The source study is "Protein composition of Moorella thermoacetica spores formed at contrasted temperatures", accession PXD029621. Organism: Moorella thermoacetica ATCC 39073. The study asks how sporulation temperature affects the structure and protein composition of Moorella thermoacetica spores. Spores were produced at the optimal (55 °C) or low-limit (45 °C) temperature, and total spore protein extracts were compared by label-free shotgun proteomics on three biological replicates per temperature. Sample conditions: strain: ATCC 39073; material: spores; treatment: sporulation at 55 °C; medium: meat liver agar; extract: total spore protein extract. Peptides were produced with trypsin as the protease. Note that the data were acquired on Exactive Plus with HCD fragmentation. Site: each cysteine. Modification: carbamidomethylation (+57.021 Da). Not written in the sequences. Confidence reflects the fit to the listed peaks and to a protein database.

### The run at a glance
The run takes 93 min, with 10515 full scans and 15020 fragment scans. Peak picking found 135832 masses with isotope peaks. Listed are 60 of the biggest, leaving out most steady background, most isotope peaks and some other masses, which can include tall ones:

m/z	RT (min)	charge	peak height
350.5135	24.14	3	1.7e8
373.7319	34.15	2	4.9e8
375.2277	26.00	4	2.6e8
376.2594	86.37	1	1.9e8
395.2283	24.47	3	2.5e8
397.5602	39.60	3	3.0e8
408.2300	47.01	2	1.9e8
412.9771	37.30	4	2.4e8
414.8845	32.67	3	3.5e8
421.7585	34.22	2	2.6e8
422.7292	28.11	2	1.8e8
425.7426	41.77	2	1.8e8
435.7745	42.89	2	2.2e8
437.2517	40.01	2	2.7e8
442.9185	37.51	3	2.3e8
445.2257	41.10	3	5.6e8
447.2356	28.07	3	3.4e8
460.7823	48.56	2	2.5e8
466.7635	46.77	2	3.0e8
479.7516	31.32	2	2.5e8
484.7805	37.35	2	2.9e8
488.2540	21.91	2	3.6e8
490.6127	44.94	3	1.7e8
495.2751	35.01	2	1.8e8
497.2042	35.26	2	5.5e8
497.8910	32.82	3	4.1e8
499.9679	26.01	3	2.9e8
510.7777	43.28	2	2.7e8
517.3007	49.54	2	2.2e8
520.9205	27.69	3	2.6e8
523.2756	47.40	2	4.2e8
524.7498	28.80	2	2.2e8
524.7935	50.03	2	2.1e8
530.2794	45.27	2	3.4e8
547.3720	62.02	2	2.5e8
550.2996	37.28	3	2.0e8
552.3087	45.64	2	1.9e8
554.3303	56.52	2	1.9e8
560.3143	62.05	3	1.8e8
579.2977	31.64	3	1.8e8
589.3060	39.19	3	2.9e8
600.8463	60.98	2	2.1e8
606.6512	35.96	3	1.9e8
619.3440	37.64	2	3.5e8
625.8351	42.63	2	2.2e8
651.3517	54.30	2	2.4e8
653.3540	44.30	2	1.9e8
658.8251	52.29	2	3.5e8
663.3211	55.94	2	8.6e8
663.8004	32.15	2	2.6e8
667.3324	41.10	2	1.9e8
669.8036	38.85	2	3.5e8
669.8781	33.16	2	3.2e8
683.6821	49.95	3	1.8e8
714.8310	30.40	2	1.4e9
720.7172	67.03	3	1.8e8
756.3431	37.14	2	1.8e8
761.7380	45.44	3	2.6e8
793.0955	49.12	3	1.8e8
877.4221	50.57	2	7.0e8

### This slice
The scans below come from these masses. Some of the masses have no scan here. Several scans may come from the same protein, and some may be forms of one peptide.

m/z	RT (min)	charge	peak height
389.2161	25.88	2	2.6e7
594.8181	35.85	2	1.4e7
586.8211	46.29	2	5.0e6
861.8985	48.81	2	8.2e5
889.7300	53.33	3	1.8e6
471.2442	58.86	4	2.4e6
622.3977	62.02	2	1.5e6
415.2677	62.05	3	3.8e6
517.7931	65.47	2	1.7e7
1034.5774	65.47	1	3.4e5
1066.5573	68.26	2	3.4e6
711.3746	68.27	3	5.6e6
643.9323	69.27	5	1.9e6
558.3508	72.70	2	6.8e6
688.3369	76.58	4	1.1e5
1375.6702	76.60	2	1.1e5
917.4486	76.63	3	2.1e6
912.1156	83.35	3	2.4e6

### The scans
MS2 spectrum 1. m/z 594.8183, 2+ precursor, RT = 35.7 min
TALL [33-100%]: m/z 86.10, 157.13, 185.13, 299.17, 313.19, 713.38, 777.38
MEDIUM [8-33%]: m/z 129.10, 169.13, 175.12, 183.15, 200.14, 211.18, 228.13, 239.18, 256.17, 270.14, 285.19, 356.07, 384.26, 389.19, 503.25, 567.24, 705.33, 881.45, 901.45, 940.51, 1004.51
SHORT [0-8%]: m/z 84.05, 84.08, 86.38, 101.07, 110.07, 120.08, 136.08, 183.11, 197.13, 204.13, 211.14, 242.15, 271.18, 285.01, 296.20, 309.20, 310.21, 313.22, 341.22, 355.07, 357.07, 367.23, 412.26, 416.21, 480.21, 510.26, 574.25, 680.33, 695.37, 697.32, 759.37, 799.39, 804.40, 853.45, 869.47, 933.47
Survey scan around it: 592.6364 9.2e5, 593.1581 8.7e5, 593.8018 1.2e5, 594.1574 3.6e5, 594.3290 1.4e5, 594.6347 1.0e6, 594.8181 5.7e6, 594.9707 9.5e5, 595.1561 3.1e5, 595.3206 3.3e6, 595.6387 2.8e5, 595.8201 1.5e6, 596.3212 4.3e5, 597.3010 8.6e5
First choice: AIAGVPISM(ox)EGK, probability 0.99
From: Methanol:corrinoid methyltransferase (Moth_1209, Q2RJ66)
Assigned peaks:
204.13,y2
480.21,y4
567.24,y5
680.33,y6
777.38,y7
389.19,y7(2+)
933.47,y9
1004.51,y10
185.13,b2
256.17,b3
313.19,b4
412.26,b5
129.10,y1-H2O
416.21,y4-CH4SO
503.25,y5-CH4SO
713.38,y7-CH4SO
759.37,y7-H2O
869.47,y9-CH4SO
940.51,y10-CH4SO
157.13,a2
285.19,a4
384.26,a5
169.13,internal-VP-CO
183.15,internal-PI-CO
197.13,internal-VP
211.14,internal-PI
228.13,internal-AGV
242.15,internal-IAG
310.21,internal-VPI
341.22,internal-IAGV
367.23,internal-GVPI
574.25,internal-PISM(ox)E
84.05,imm. E-H2O
84.08,imm. K-NH3
86.10,imm. L/I

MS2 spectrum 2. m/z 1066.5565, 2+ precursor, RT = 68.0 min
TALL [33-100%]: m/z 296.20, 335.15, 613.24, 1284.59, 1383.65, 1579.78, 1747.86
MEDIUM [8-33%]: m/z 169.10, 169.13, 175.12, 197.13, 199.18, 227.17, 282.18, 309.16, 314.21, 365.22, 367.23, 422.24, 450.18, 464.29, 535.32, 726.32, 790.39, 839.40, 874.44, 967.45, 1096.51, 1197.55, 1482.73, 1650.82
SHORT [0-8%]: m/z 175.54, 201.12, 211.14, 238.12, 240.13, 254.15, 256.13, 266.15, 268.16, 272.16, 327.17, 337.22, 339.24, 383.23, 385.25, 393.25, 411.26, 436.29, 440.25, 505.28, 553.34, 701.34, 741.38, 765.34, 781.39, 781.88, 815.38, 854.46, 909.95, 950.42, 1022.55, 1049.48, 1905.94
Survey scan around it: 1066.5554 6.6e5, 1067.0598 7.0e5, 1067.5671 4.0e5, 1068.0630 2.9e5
First choice: LLSAPAPVVSTEQLIYDCR, probability 0.99
From: Methanol:corrinoid methyltransferase (Moth_1209, Q2RJ66)
Assigned peaks:
175.12,y1
335.15,y2
450.18,y3
613.24,y4
726.32,y5
839.40,y6
1096.51,y8
1197.55,y9
1284.59,y10
1383.65,y11
1482.73,y12
1579.78,y13
790.39,y13(2+)
1650.82,y14
1747.86,y15
874.44,y15(2+)
909.95,y16(2+)
1905.94,y17
227.17,b2
314.21,b3
385.25,b4
553.34,b6
781.39,y13-H2O(2+)
781.88,y13-NH3(2+)
296.20,b3-H2O
367.23,b4-H2O
464.29,b5-H2O
535.32,b6-H2O
199.18,a2
169.10,internal-AP
169.13,internal-PV-CO
197.13,internal-PV
201.12,internal-LS
238.12,internal-SAP-H2O
240.13,internal-APA
254.15,internal-LSA-H2O
256.13,internal-SAP
266.15,internal-PAP
268.16,internal-APV
272.16,internal-LSA
327.17,internal-SAPA
365.22,internal-PAPV
383.23,internal-PVVS

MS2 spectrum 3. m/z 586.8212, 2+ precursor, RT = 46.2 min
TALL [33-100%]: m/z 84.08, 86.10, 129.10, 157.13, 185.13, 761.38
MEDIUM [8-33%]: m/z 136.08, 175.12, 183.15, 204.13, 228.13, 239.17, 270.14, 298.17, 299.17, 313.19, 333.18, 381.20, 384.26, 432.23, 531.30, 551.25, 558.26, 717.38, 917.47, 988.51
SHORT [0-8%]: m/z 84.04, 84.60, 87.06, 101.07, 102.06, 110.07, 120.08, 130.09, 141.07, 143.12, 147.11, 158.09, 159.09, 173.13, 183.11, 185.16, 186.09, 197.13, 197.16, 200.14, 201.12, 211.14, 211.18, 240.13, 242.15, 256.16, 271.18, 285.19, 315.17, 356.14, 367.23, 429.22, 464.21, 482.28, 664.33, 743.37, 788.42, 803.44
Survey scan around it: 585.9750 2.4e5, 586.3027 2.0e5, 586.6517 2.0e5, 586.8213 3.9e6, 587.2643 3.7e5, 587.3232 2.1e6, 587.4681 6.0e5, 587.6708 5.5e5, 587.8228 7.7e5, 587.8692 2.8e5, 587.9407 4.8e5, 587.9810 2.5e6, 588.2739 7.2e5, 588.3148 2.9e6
Relative to scan 1, the neutral mass is about 15.99 Da lighter. Shared peaks include scan 1's b2, b3, b4 and y2. Shifted by that mass, divided by the ion's charge: that scan's y4 to 464.21, y5 to 551.25, y6 to 664.33, y7 to 761.38, y7(2+) to 381.20.
First choice: AIAGVPISMEGK, probability 0.99
From: Methanol:corrinoid methyltransferase (Moth_1209, Q2RJ66)
Assigned peaks:
147.11,y1
204.13,y2
333.18,y3
464.21,y4
551.25,y5
664.33,y6
761.38,y7
381.20,y7(2+)
917.47,y9
988.51,y10
185.13,b2
256.16,b3
313.19,b4
129.10,y1-H2O
130.09,y1-NH3
315.17,y3-H2O
743.37,y7-H2O
157.13,a2
285.19,a4
173.13,internal-IS-CO
183.11,internal-IS-H2O
183.15,internal-PI-CO
197.13,internal-VP
201.12,internal-IS
211.14,internal-PI
228.13,internal-AGV
242.15,internal-IAG
298.17,internal-PIS
367.23,internal-GVPI
429.22,internal-PISM
558.26,internal-PISME
84.04,imm. E-H2O
84.08,imm. K-NH3
86.10,imm. L/I
102.06,imm. E

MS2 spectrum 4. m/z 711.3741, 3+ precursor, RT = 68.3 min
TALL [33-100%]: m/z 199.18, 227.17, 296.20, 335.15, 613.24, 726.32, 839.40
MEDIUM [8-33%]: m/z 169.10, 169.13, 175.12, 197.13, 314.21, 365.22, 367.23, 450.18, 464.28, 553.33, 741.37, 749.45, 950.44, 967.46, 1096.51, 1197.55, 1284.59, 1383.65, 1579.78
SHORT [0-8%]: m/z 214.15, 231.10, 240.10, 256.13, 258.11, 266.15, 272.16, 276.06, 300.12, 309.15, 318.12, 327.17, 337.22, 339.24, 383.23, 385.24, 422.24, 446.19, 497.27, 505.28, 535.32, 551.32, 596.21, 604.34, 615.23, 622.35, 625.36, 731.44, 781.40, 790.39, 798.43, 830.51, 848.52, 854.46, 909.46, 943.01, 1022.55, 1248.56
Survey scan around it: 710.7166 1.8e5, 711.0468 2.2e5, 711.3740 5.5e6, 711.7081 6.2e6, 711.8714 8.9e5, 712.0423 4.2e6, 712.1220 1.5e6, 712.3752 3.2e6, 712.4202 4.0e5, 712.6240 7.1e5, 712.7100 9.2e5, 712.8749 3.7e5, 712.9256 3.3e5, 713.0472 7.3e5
Same neutral mass as scan 2, at another charge and at about the same time. Shared peaks include scan 2's y5, y6, y8, y9, y10, y11, y13 and y13(2+).
First choice: LLSAPAPVVSTEQLIYDCR, probability 0.99
From: Methanol:corrinoid methyltransferase (Moth_1209, Q2RJ66)
Assigned peaks:
175.12,y1
335.15,y2
450.18,y3
613.24,y4
726.32,y5
839.40,y6
967.46,y7
1096.51,y8
1197.55,y9
1284.59,y10
1383.65,y11
1579.78,y13
790.39,y13(2+)
227.17,b2
314.21,b3
385.24,b4
553.33,b6
749.45,b8
848.52,b9
318.12,y2-NH3
596.21,y4-NH3
950.44,y7-NH3
296.20,b3-H2O
367.23,b4-H2O
464.28,b5-H2O
535.32,b6-H2O
731.44,b8-H2O
830.51,b9-H2O
199.18,a2
169.10,internal-AP
169.13,internal-PV-CO
197.13,internal-PV
231.10,internal-TE
240.10,internal-EQ-H2O
256.13,internal-SAP
258.11,internal-EQ
266.15,internal-PAP
272.16,internal-LSA
276.06,internal-DC
327.17,internal-SAPA
365.22,internal-PAPV
383.23,internal-PVVS
446.19,internal-STEQ
551.32,internal-PAPVVS

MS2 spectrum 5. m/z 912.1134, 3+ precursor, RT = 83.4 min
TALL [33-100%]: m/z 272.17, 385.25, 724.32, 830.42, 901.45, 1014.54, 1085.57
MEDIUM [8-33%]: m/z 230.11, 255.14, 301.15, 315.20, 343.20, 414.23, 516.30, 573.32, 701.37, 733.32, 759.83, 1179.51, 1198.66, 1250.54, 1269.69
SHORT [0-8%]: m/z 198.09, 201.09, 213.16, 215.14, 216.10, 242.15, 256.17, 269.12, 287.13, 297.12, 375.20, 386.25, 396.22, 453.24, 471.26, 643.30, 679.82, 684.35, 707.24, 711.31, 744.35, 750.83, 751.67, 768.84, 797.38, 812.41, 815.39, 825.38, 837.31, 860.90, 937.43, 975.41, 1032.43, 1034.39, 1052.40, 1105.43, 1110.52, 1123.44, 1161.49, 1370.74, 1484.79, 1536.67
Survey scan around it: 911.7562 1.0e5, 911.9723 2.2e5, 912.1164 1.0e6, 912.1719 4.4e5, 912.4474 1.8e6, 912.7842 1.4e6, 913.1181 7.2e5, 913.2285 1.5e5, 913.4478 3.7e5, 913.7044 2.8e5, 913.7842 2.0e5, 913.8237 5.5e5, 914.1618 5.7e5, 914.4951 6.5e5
First choice: TGAIAGGDTACGFANTALALAEQGMIPR, probability 0.99
From: Methanol:corrinoid methyltransferase (Moth_1209, Q2RJ66)
Assigned peaks:
272.17,y2
385.25,y3
516.30,y4
573.32,y5
701.37,y6
830.42,y7
901.45,y8
1014.54,y9
1085.57,y10
1198.66,y11
1269.69,y12
1370.74,y13
1484.79,y14
230.11,b3
343.20,b4
414.23,b5
471.26,b6
643.30,b8
744.35,b9
815.39,b10
975.41,b11
1032.43,b12
1179.51,b13
1250.54,b14
1536.67,b17
255.14,y2-NH3
684.35,y6-NH3
812.41,y7-H2O
396.22,b5-H2O
453.24,b6-H2O
797.38,b10-H2O
1161.49,b13-H2O
315.20,a4
198.09,internal-NT-H2O
201.09,internal-AE
216.10,internal-NT
242.15,internal-GAI
256.17,internal-AIA
269.12,internal-ANT-H2O
287.13,internal-ANT

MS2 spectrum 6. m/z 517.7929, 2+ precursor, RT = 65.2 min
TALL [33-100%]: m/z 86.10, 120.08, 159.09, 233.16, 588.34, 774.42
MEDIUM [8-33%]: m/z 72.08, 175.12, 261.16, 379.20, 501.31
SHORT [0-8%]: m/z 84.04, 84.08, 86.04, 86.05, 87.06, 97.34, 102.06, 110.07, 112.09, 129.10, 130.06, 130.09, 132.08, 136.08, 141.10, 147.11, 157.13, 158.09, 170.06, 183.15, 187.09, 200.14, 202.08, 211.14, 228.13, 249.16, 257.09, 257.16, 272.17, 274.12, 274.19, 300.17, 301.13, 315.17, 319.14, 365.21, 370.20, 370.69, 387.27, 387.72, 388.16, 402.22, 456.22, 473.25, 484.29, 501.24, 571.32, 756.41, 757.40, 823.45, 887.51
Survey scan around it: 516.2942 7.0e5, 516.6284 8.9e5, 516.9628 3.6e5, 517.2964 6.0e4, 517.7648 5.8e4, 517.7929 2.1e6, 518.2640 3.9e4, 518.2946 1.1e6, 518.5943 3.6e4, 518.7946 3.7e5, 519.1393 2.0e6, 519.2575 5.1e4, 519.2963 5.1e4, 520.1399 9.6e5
First choice: FLWSNIVR, probability 0.99
From: Methanol:corrinoid methyltransferase (Moth_1209, Q2RJ66)
Assigned peaks:
175.12,y1
274.19,y2
387.27,y3
501.31,y4
588.34,y5
774.42,y6
387.72,y6(2+)
887.51,y7
261.16,b2
158.09,y1-NH3
257.16,y2-NH3
484.29,y4-NH3
571.32,y5-NH3
756.41,y6-H2O
757.40,y6-NH3
379.20,y6-NH3(2+)
233.16,a2
200.14,internal-NI-CO
202.08,internal-SN
228.13,internal-NI
272.17,internal-LW-CO
274.12,internal-WS
300.17,internal-LW
315.17,internal-SNI
388.16,internal-WSN
501.24,internal-LWSN
72.08,imm. V
86.10,imm. L/I
87.06,imm. N
112.09,imm. R-NH3
120.08,imm. F
159.09,imm. W

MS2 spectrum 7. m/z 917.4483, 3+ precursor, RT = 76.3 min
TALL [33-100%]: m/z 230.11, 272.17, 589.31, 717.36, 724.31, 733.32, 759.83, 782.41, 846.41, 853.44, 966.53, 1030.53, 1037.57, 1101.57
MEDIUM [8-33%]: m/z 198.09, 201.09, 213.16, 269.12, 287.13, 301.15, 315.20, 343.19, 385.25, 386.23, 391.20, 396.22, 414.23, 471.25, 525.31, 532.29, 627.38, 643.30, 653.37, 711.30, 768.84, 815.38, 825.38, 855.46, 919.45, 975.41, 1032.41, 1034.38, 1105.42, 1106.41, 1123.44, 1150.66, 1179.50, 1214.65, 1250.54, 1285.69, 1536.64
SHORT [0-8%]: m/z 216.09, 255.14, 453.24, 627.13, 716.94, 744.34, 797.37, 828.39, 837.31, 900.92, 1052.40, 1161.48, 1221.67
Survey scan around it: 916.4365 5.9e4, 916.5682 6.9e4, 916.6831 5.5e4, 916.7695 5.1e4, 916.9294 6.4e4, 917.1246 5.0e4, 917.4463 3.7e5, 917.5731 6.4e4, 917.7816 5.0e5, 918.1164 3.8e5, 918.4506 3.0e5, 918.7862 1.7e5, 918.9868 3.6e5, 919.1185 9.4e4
Against scan 5, this peptide measures about 16.00 Da heavier. Recurring here: that scan's b8, b9, b10, b11, b13, b14, y2 and y3. Shifted by that mass: scan 5's y4 to 532.29, y5 to 589.31, y6 to 717.36, y7 to 846.41, y9 to 1030.53.
First choice: TGAIAGGDTACGFANTALALAEQGM(ox)IPR, probability 0.99
From: Methanol:corrinoid methyltransferase (Moth_1209, Q2RJ66)
Assigned peaks:
272.17,y2
385.25,y3
532.29,y4
589.31,y5
717.36,y6
846.41,y7
1030.53,y9
1101.57,y10
1214.65,y11
1285.69,y12
230.11,b3
343.19,b4
414.23,b5
471.25,b6
643.30,b8
744.34,b9
815.38,b10
975.41,b11
1179.50,b13
1250.54,b14
255.14,y2-NH3
525.31,y5-CH4SO
653.37,y6-CH4SO
782.41,y7-CH4SO
828.39,y7-H2O
853.44,y8-CH4SO
966.53,y9-CH4SO
1037.57,y10-CH4SO
1150.66,y11-CH4SO
396.22,b5-H2O
453.24,b6-H2O
797.37,b10-H2O
1161.48,b13-H2O
315.20,a4
386.23,a5
198.09,internal-NT-H2O
201.09,internal-AE
216.09,internal-NT
269.12,internal-ANT-H2O
287.13,internal-ANT

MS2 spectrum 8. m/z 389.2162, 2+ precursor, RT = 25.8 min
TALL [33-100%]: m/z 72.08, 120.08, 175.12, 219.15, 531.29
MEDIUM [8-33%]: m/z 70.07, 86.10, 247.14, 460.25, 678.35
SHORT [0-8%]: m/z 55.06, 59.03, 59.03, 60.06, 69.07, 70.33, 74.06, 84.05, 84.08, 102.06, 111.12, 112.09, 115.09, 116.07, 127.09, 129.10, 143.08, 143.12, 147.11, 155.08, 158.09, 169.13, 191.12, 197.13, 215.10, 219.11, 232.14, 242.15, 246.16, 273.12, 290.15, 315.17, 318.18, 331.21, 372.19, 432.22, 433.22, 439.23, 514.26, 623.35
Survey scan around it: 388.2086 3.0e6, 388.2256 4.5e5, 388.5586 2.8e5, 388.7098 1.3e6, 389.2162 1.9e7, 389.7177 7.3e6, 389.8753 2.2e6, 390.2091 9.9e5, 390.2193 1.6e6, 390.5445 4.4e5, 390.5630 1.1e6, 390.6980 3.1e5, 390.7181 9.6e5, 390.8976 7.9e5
First choice: VFAAVDR, probability 0.99
From: Methanol:corrinoid methyltransferase (Moth_1209, Q2RJ66)
Assigned peaks:
175.12,y1
290.15,y2
460.25,y4
531.29,y5
678.35,y6
247.14,b2
318.18,b3
158.09,y1-NH3
273.12,y2-NH3
372.19,y3-NH3
514.26,y5-NH3
219.15,a2
115.09,internal-AA-CO
143.08,internal-AA
191.12,internal-FA-CO
215.10,internal-VD
219.11,internal-FA
242.15,internal-AAV
72.08,imm. V
112.09,imm. R-NH3
120.08,imm. F

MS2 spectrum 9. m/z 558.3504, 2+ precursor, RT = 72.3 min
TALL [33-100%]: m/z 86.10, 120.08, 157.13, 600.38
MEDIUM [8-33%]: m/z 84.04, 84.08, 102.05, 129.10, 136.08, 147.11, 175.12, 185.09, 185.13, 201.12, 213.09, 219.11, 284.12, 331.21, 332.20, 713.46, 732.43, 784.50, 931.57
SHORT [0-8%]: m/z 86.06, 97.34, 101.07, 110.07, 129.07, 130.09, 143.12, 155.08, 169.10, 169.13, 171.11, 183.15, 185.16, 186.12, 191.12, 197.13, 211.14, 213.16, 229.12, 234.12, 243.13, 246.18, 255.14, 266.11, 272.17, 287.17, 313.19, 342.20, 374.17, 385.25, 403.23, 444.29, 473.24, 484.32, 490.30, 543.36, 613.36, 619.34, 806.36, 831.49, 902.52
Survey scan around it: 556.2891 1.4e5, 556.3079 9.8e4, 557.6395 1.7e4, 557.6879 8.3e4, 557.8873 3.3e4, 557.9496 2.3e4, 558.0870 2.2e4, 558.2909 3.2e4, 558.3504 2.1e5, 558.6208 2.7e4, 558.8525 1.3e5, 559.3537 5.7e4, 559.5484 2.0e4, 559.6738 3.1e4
First choice: AIFALGVLGVR, probability 0.99
From: Methanol:corrinoid methyltransferase (Moth_1209, Q2RJ66)
Assigned peaks:
175.12,y1
331.21,y3
444.29,y4
543.36,y5
600.38,y6
713.46,y7
784.50,y8
931.57,y9
185.13,b2
332.20,b3
403.23,b4
157.13,a2
143.12,internal-LG-CO
171.11,internal-LG
185.16,internal-VL-CO
191.12,internal-FA-CO
213.16,internal-VL
219.11,internal-FA
86.10,imm. L/I
120.08,imm. F

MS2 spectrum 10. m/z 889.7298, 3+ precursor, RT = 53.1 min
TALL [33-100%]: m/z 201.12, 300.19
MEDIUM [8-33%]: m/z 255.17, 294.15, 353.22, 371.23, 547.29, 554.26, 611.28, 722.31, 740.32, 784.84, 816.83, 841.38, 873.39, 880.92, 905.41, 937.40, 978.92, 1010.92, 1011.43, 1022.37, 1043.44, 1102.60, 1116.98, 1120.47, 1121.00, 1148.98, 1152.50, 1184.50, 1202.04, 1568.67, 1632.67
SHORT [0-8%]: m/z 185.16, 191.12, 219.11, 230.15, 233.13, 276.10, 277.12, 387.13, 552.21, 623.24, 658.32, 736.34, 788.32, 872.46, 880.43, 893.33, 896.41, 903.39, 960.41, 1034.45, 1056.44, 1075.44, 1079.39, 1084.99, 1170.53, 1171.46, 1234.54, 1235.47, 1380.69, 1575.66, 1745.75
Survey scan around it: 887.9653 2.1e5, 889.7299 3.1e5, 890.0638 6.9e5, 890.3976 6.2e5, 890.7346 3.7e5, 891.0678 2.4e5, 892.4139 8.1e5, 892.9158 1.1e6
First choice: SLVAFEM(ox)GAIGPDKDCGYEGPYM(ox)K, probability 0.99
From: Methanol:corrinoid methyltransferase (Moth_1209, Q2RJ66)
Assigned peaks:
294.15,y2
554.26,y4
611.28,y5
740.32,y6
903.39,y7
960.41,y8
1235.47,y10
1575.66,y13
788.32,y13(2+)
1632.67,y14
816.83,y14(2+)
1745.75,y15
873.39,y15(2+)
937.40,y17(2+)
1010.92,y18(2+)
1075.44,y19(2+)
1148.98,y20(2+)
1184.50,y21(2+)
201.12,b2
300.19,b3
371.23,b4
230.15,y2-CH4SO
277.12,y2-NH3
547.29,y5-CH4SO
722.31,y6-H2O
896.41,y8-CH4SO
1056.44,y9-CH4SO
552.21,y9-NH3(2+)
1568.67,y14-CH4SO
784.84,y14-CH4SO(2+)
841.38,y15-CH4SO(2+)
905.41,y17-CH4SO(2+)
978.92,y18-CH4SO(2+)
1043.44,y19-CH4SO(2+)
1116.98,y20-CH4SO(2+)
1152.50,y21-CH4SO(2+)
353.22,b4-H2O
191.12,internal-AF-CO
219.11,internal-AF
276.10,internal-M(ox)GA
1011.43,y18(2+) iso1

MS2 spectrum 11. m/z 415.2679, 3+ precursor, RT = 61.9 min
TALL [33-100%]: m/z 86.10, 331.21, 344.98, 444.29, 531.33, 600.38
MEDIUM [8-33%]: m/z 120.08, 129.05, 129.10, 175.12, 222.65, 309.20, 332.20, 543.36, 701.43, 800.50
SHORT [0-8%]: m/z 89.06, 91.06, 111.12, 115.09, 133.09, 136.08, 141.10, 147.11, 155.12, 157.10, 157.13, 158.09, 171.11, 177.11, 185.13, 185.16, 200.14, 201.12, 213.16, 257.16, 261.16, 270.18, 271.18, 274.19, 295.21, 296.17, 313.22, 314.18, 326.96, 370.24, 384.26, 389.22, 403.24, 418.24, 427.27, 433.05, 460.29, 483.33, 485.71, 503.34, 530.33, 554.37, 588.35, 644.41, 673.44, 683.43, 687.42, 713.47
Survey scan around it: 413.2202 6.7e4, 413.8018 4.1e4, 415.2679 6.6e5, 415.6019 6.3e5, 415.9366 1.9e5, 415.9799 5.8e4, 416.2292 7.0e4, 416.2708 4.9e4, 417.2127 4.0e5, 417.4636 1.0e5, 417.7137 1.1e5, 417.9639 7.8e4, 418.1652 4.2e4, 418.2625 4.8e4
Compared with scan 9, the neutral mass is about 128.10 Da heavier. Recurring here: that scan's y1, y3, y4, y5, y6 and y7. Moved by the same mass: scan 9's b2 to 313.22 (b3 here), b3 to 460.29 (b4 here), b4 to 531.33 (b5 here).
First choice: KAIFALGVLGVR, probability 0.99
From: Methanol:corrinoid methyltransferase (Moth_1209, Q2RJ66)
Assigned peaks:
175.12,y1
274.19,y2
331.21,y3
444.29,y4
222.65,y4(2+)
543.36,y5
600.38,y6
713.47,y7
200.14,b2
313.22,b3
460.29,b4
531.33,b5
644.41,b6
701.43,b7
800.50,b8
158.09,y1-NH3
257.16,y2-NH3
314.18,y3-NH3
427.27,y4-NH3
295.21,b3-H2O
683.43,b7-H2O
503.34,a5
673.44,a7
129.10,internal-GV-CO
157.10,internal-GV
157.13,internal-AI-CO
171.11,internal-LG
185.13,internal-AI
185.16,internal-VL-CO
213.16,internal-VL
261.16,internal-IF
270.18,internal-LGV
389.22,internal-FALG
403.24,internal-AIFA
86.10,imm. L/I
120.08,imm. F

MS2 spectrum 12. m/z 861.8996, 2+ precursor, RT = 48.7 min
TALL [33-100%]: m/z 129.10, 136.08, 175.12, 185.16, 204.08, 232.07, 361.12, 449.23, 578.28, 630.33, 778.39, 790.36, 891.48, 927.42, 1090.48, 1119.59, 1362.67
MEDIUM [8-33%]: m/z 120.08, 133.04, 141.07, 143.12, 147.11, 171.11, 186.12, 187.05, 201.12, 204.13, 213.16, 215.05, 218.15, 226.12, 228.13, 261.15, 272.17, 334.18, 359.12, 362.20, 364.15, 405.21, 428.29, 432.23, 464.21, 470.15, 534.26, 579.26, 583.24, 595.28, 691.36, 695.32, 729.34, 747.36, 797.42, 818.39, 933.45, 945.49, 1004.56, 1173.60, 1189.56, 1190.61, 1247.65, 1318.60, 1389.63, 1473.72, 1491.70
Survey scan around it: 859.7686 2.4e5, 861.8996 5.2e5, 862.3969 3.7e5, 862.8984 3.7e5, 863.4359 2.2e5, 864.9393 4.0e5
First choice: CAEDGADILSIESTGGK, probability 0.99
From: Methanol:corrinoid methyltransferase (Moth_1209, Q2RJ66)
Assigned peaks:
147.11,y1
204.13,y2
261.15,y3
362.20,y4
449.23,y5
578.28,y6
691.36,y7
778.39,y8
891.48,y9
1004.56,y10
1119.59,y11
1247.65,y13
1362.67,y14
1491.70,y15
232.07,b2
361.12,b3
129.10,y1-H2O
186.12,y2-H2O
1173.60,y12-NH3
133.04,a1
204.08,a2
201.12,internal-LS
359.12,internal-DGAD

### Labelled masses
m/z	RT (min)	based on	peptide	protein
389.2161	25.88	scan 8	VFAAVDR	Methanol:corrinoid methyltransferase (Q2RJ66)
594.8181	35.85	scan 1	AIAGVPISM(ox)EGK	Methanol:corrinoid methyltransferase (Q2RJ66)
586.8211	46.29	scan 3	AIAGVPISMEGK	Methanol:corrinoid methyltransferase (Q2RJ66)
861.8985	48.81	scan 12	CAEDGADILSIESTGGK	Methanol:corrinoid methyltransferase (Q2RJ66)
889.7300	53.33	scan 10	SLVAFEM(ox)GAIGPDKDCGYEGPYM(ox)K	Methanol:corrinoid methyltransferase (Q2RJ66)
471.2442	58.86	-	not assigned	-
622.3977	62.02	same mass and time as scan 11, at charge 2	KAIFALGVLGVR	Methanol:corrinoid methyltransferase (Q2RJ66)
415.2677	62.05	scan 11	KAIFALGVLGVR	Methanol:corrinoid methyltransferase (Q2RJ66)
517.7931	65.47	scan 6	FLWSNIVR	Methanol:corrinoid methyltransferase (Q2RJ66)
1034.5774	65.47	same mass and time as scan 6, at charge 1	FLWSNIVR	Methanol:corrinoid methyltransferase (Q2RJ66)
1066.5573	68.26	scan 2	LLSAPAPVVSTEQLIYDCR	Methanol:corrinoid methyltransferase (Q2RJ66)
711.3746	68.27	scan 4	LLSAPAPVVSTEQLIYDCR	Methanol:corrinoid methyltransferase (Q2RJ66)
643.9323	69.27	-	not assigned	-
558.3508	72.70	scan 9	AIFALGVLGVR	Methanol:corrinoid methyltransferase (Q2RJ66)
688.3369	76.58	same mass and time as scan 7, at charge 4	TGAIAGGDTACGFANTALALAEQGM(ox)IPR	Methanol:corrinoid methyltransferase (Q2RJ66)
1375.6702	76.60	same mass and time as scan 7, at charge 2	TGAIAGGDTACGFANTALALAEQGM(ox)IPR	Methanol:corrinoid methyltransferase (Q2RJ66)
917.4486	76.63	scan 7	TGAIAGGDTACGFANTALALAEQGM(ox)IPR	Methanol:corrinoid methyltransferase (Q2RJ66)
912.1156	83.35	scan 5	TGAIAGGDTACGFANTALALAEQGMIPR	Methanol:corrinoid methyltransferase (Q2RJ66)

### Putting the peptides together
- Scans 1, 2, 3, 4, 5, 6, 7, 8, 9, 10, 11 and 12: 9 peptides of Methanol:corrinoid methyltransferase (Moth_1209, Q2RJ66). These scans cover residues 159-175, 189-200, 204-211, 216-250, 257-292 and 323-341 of its 476 residues.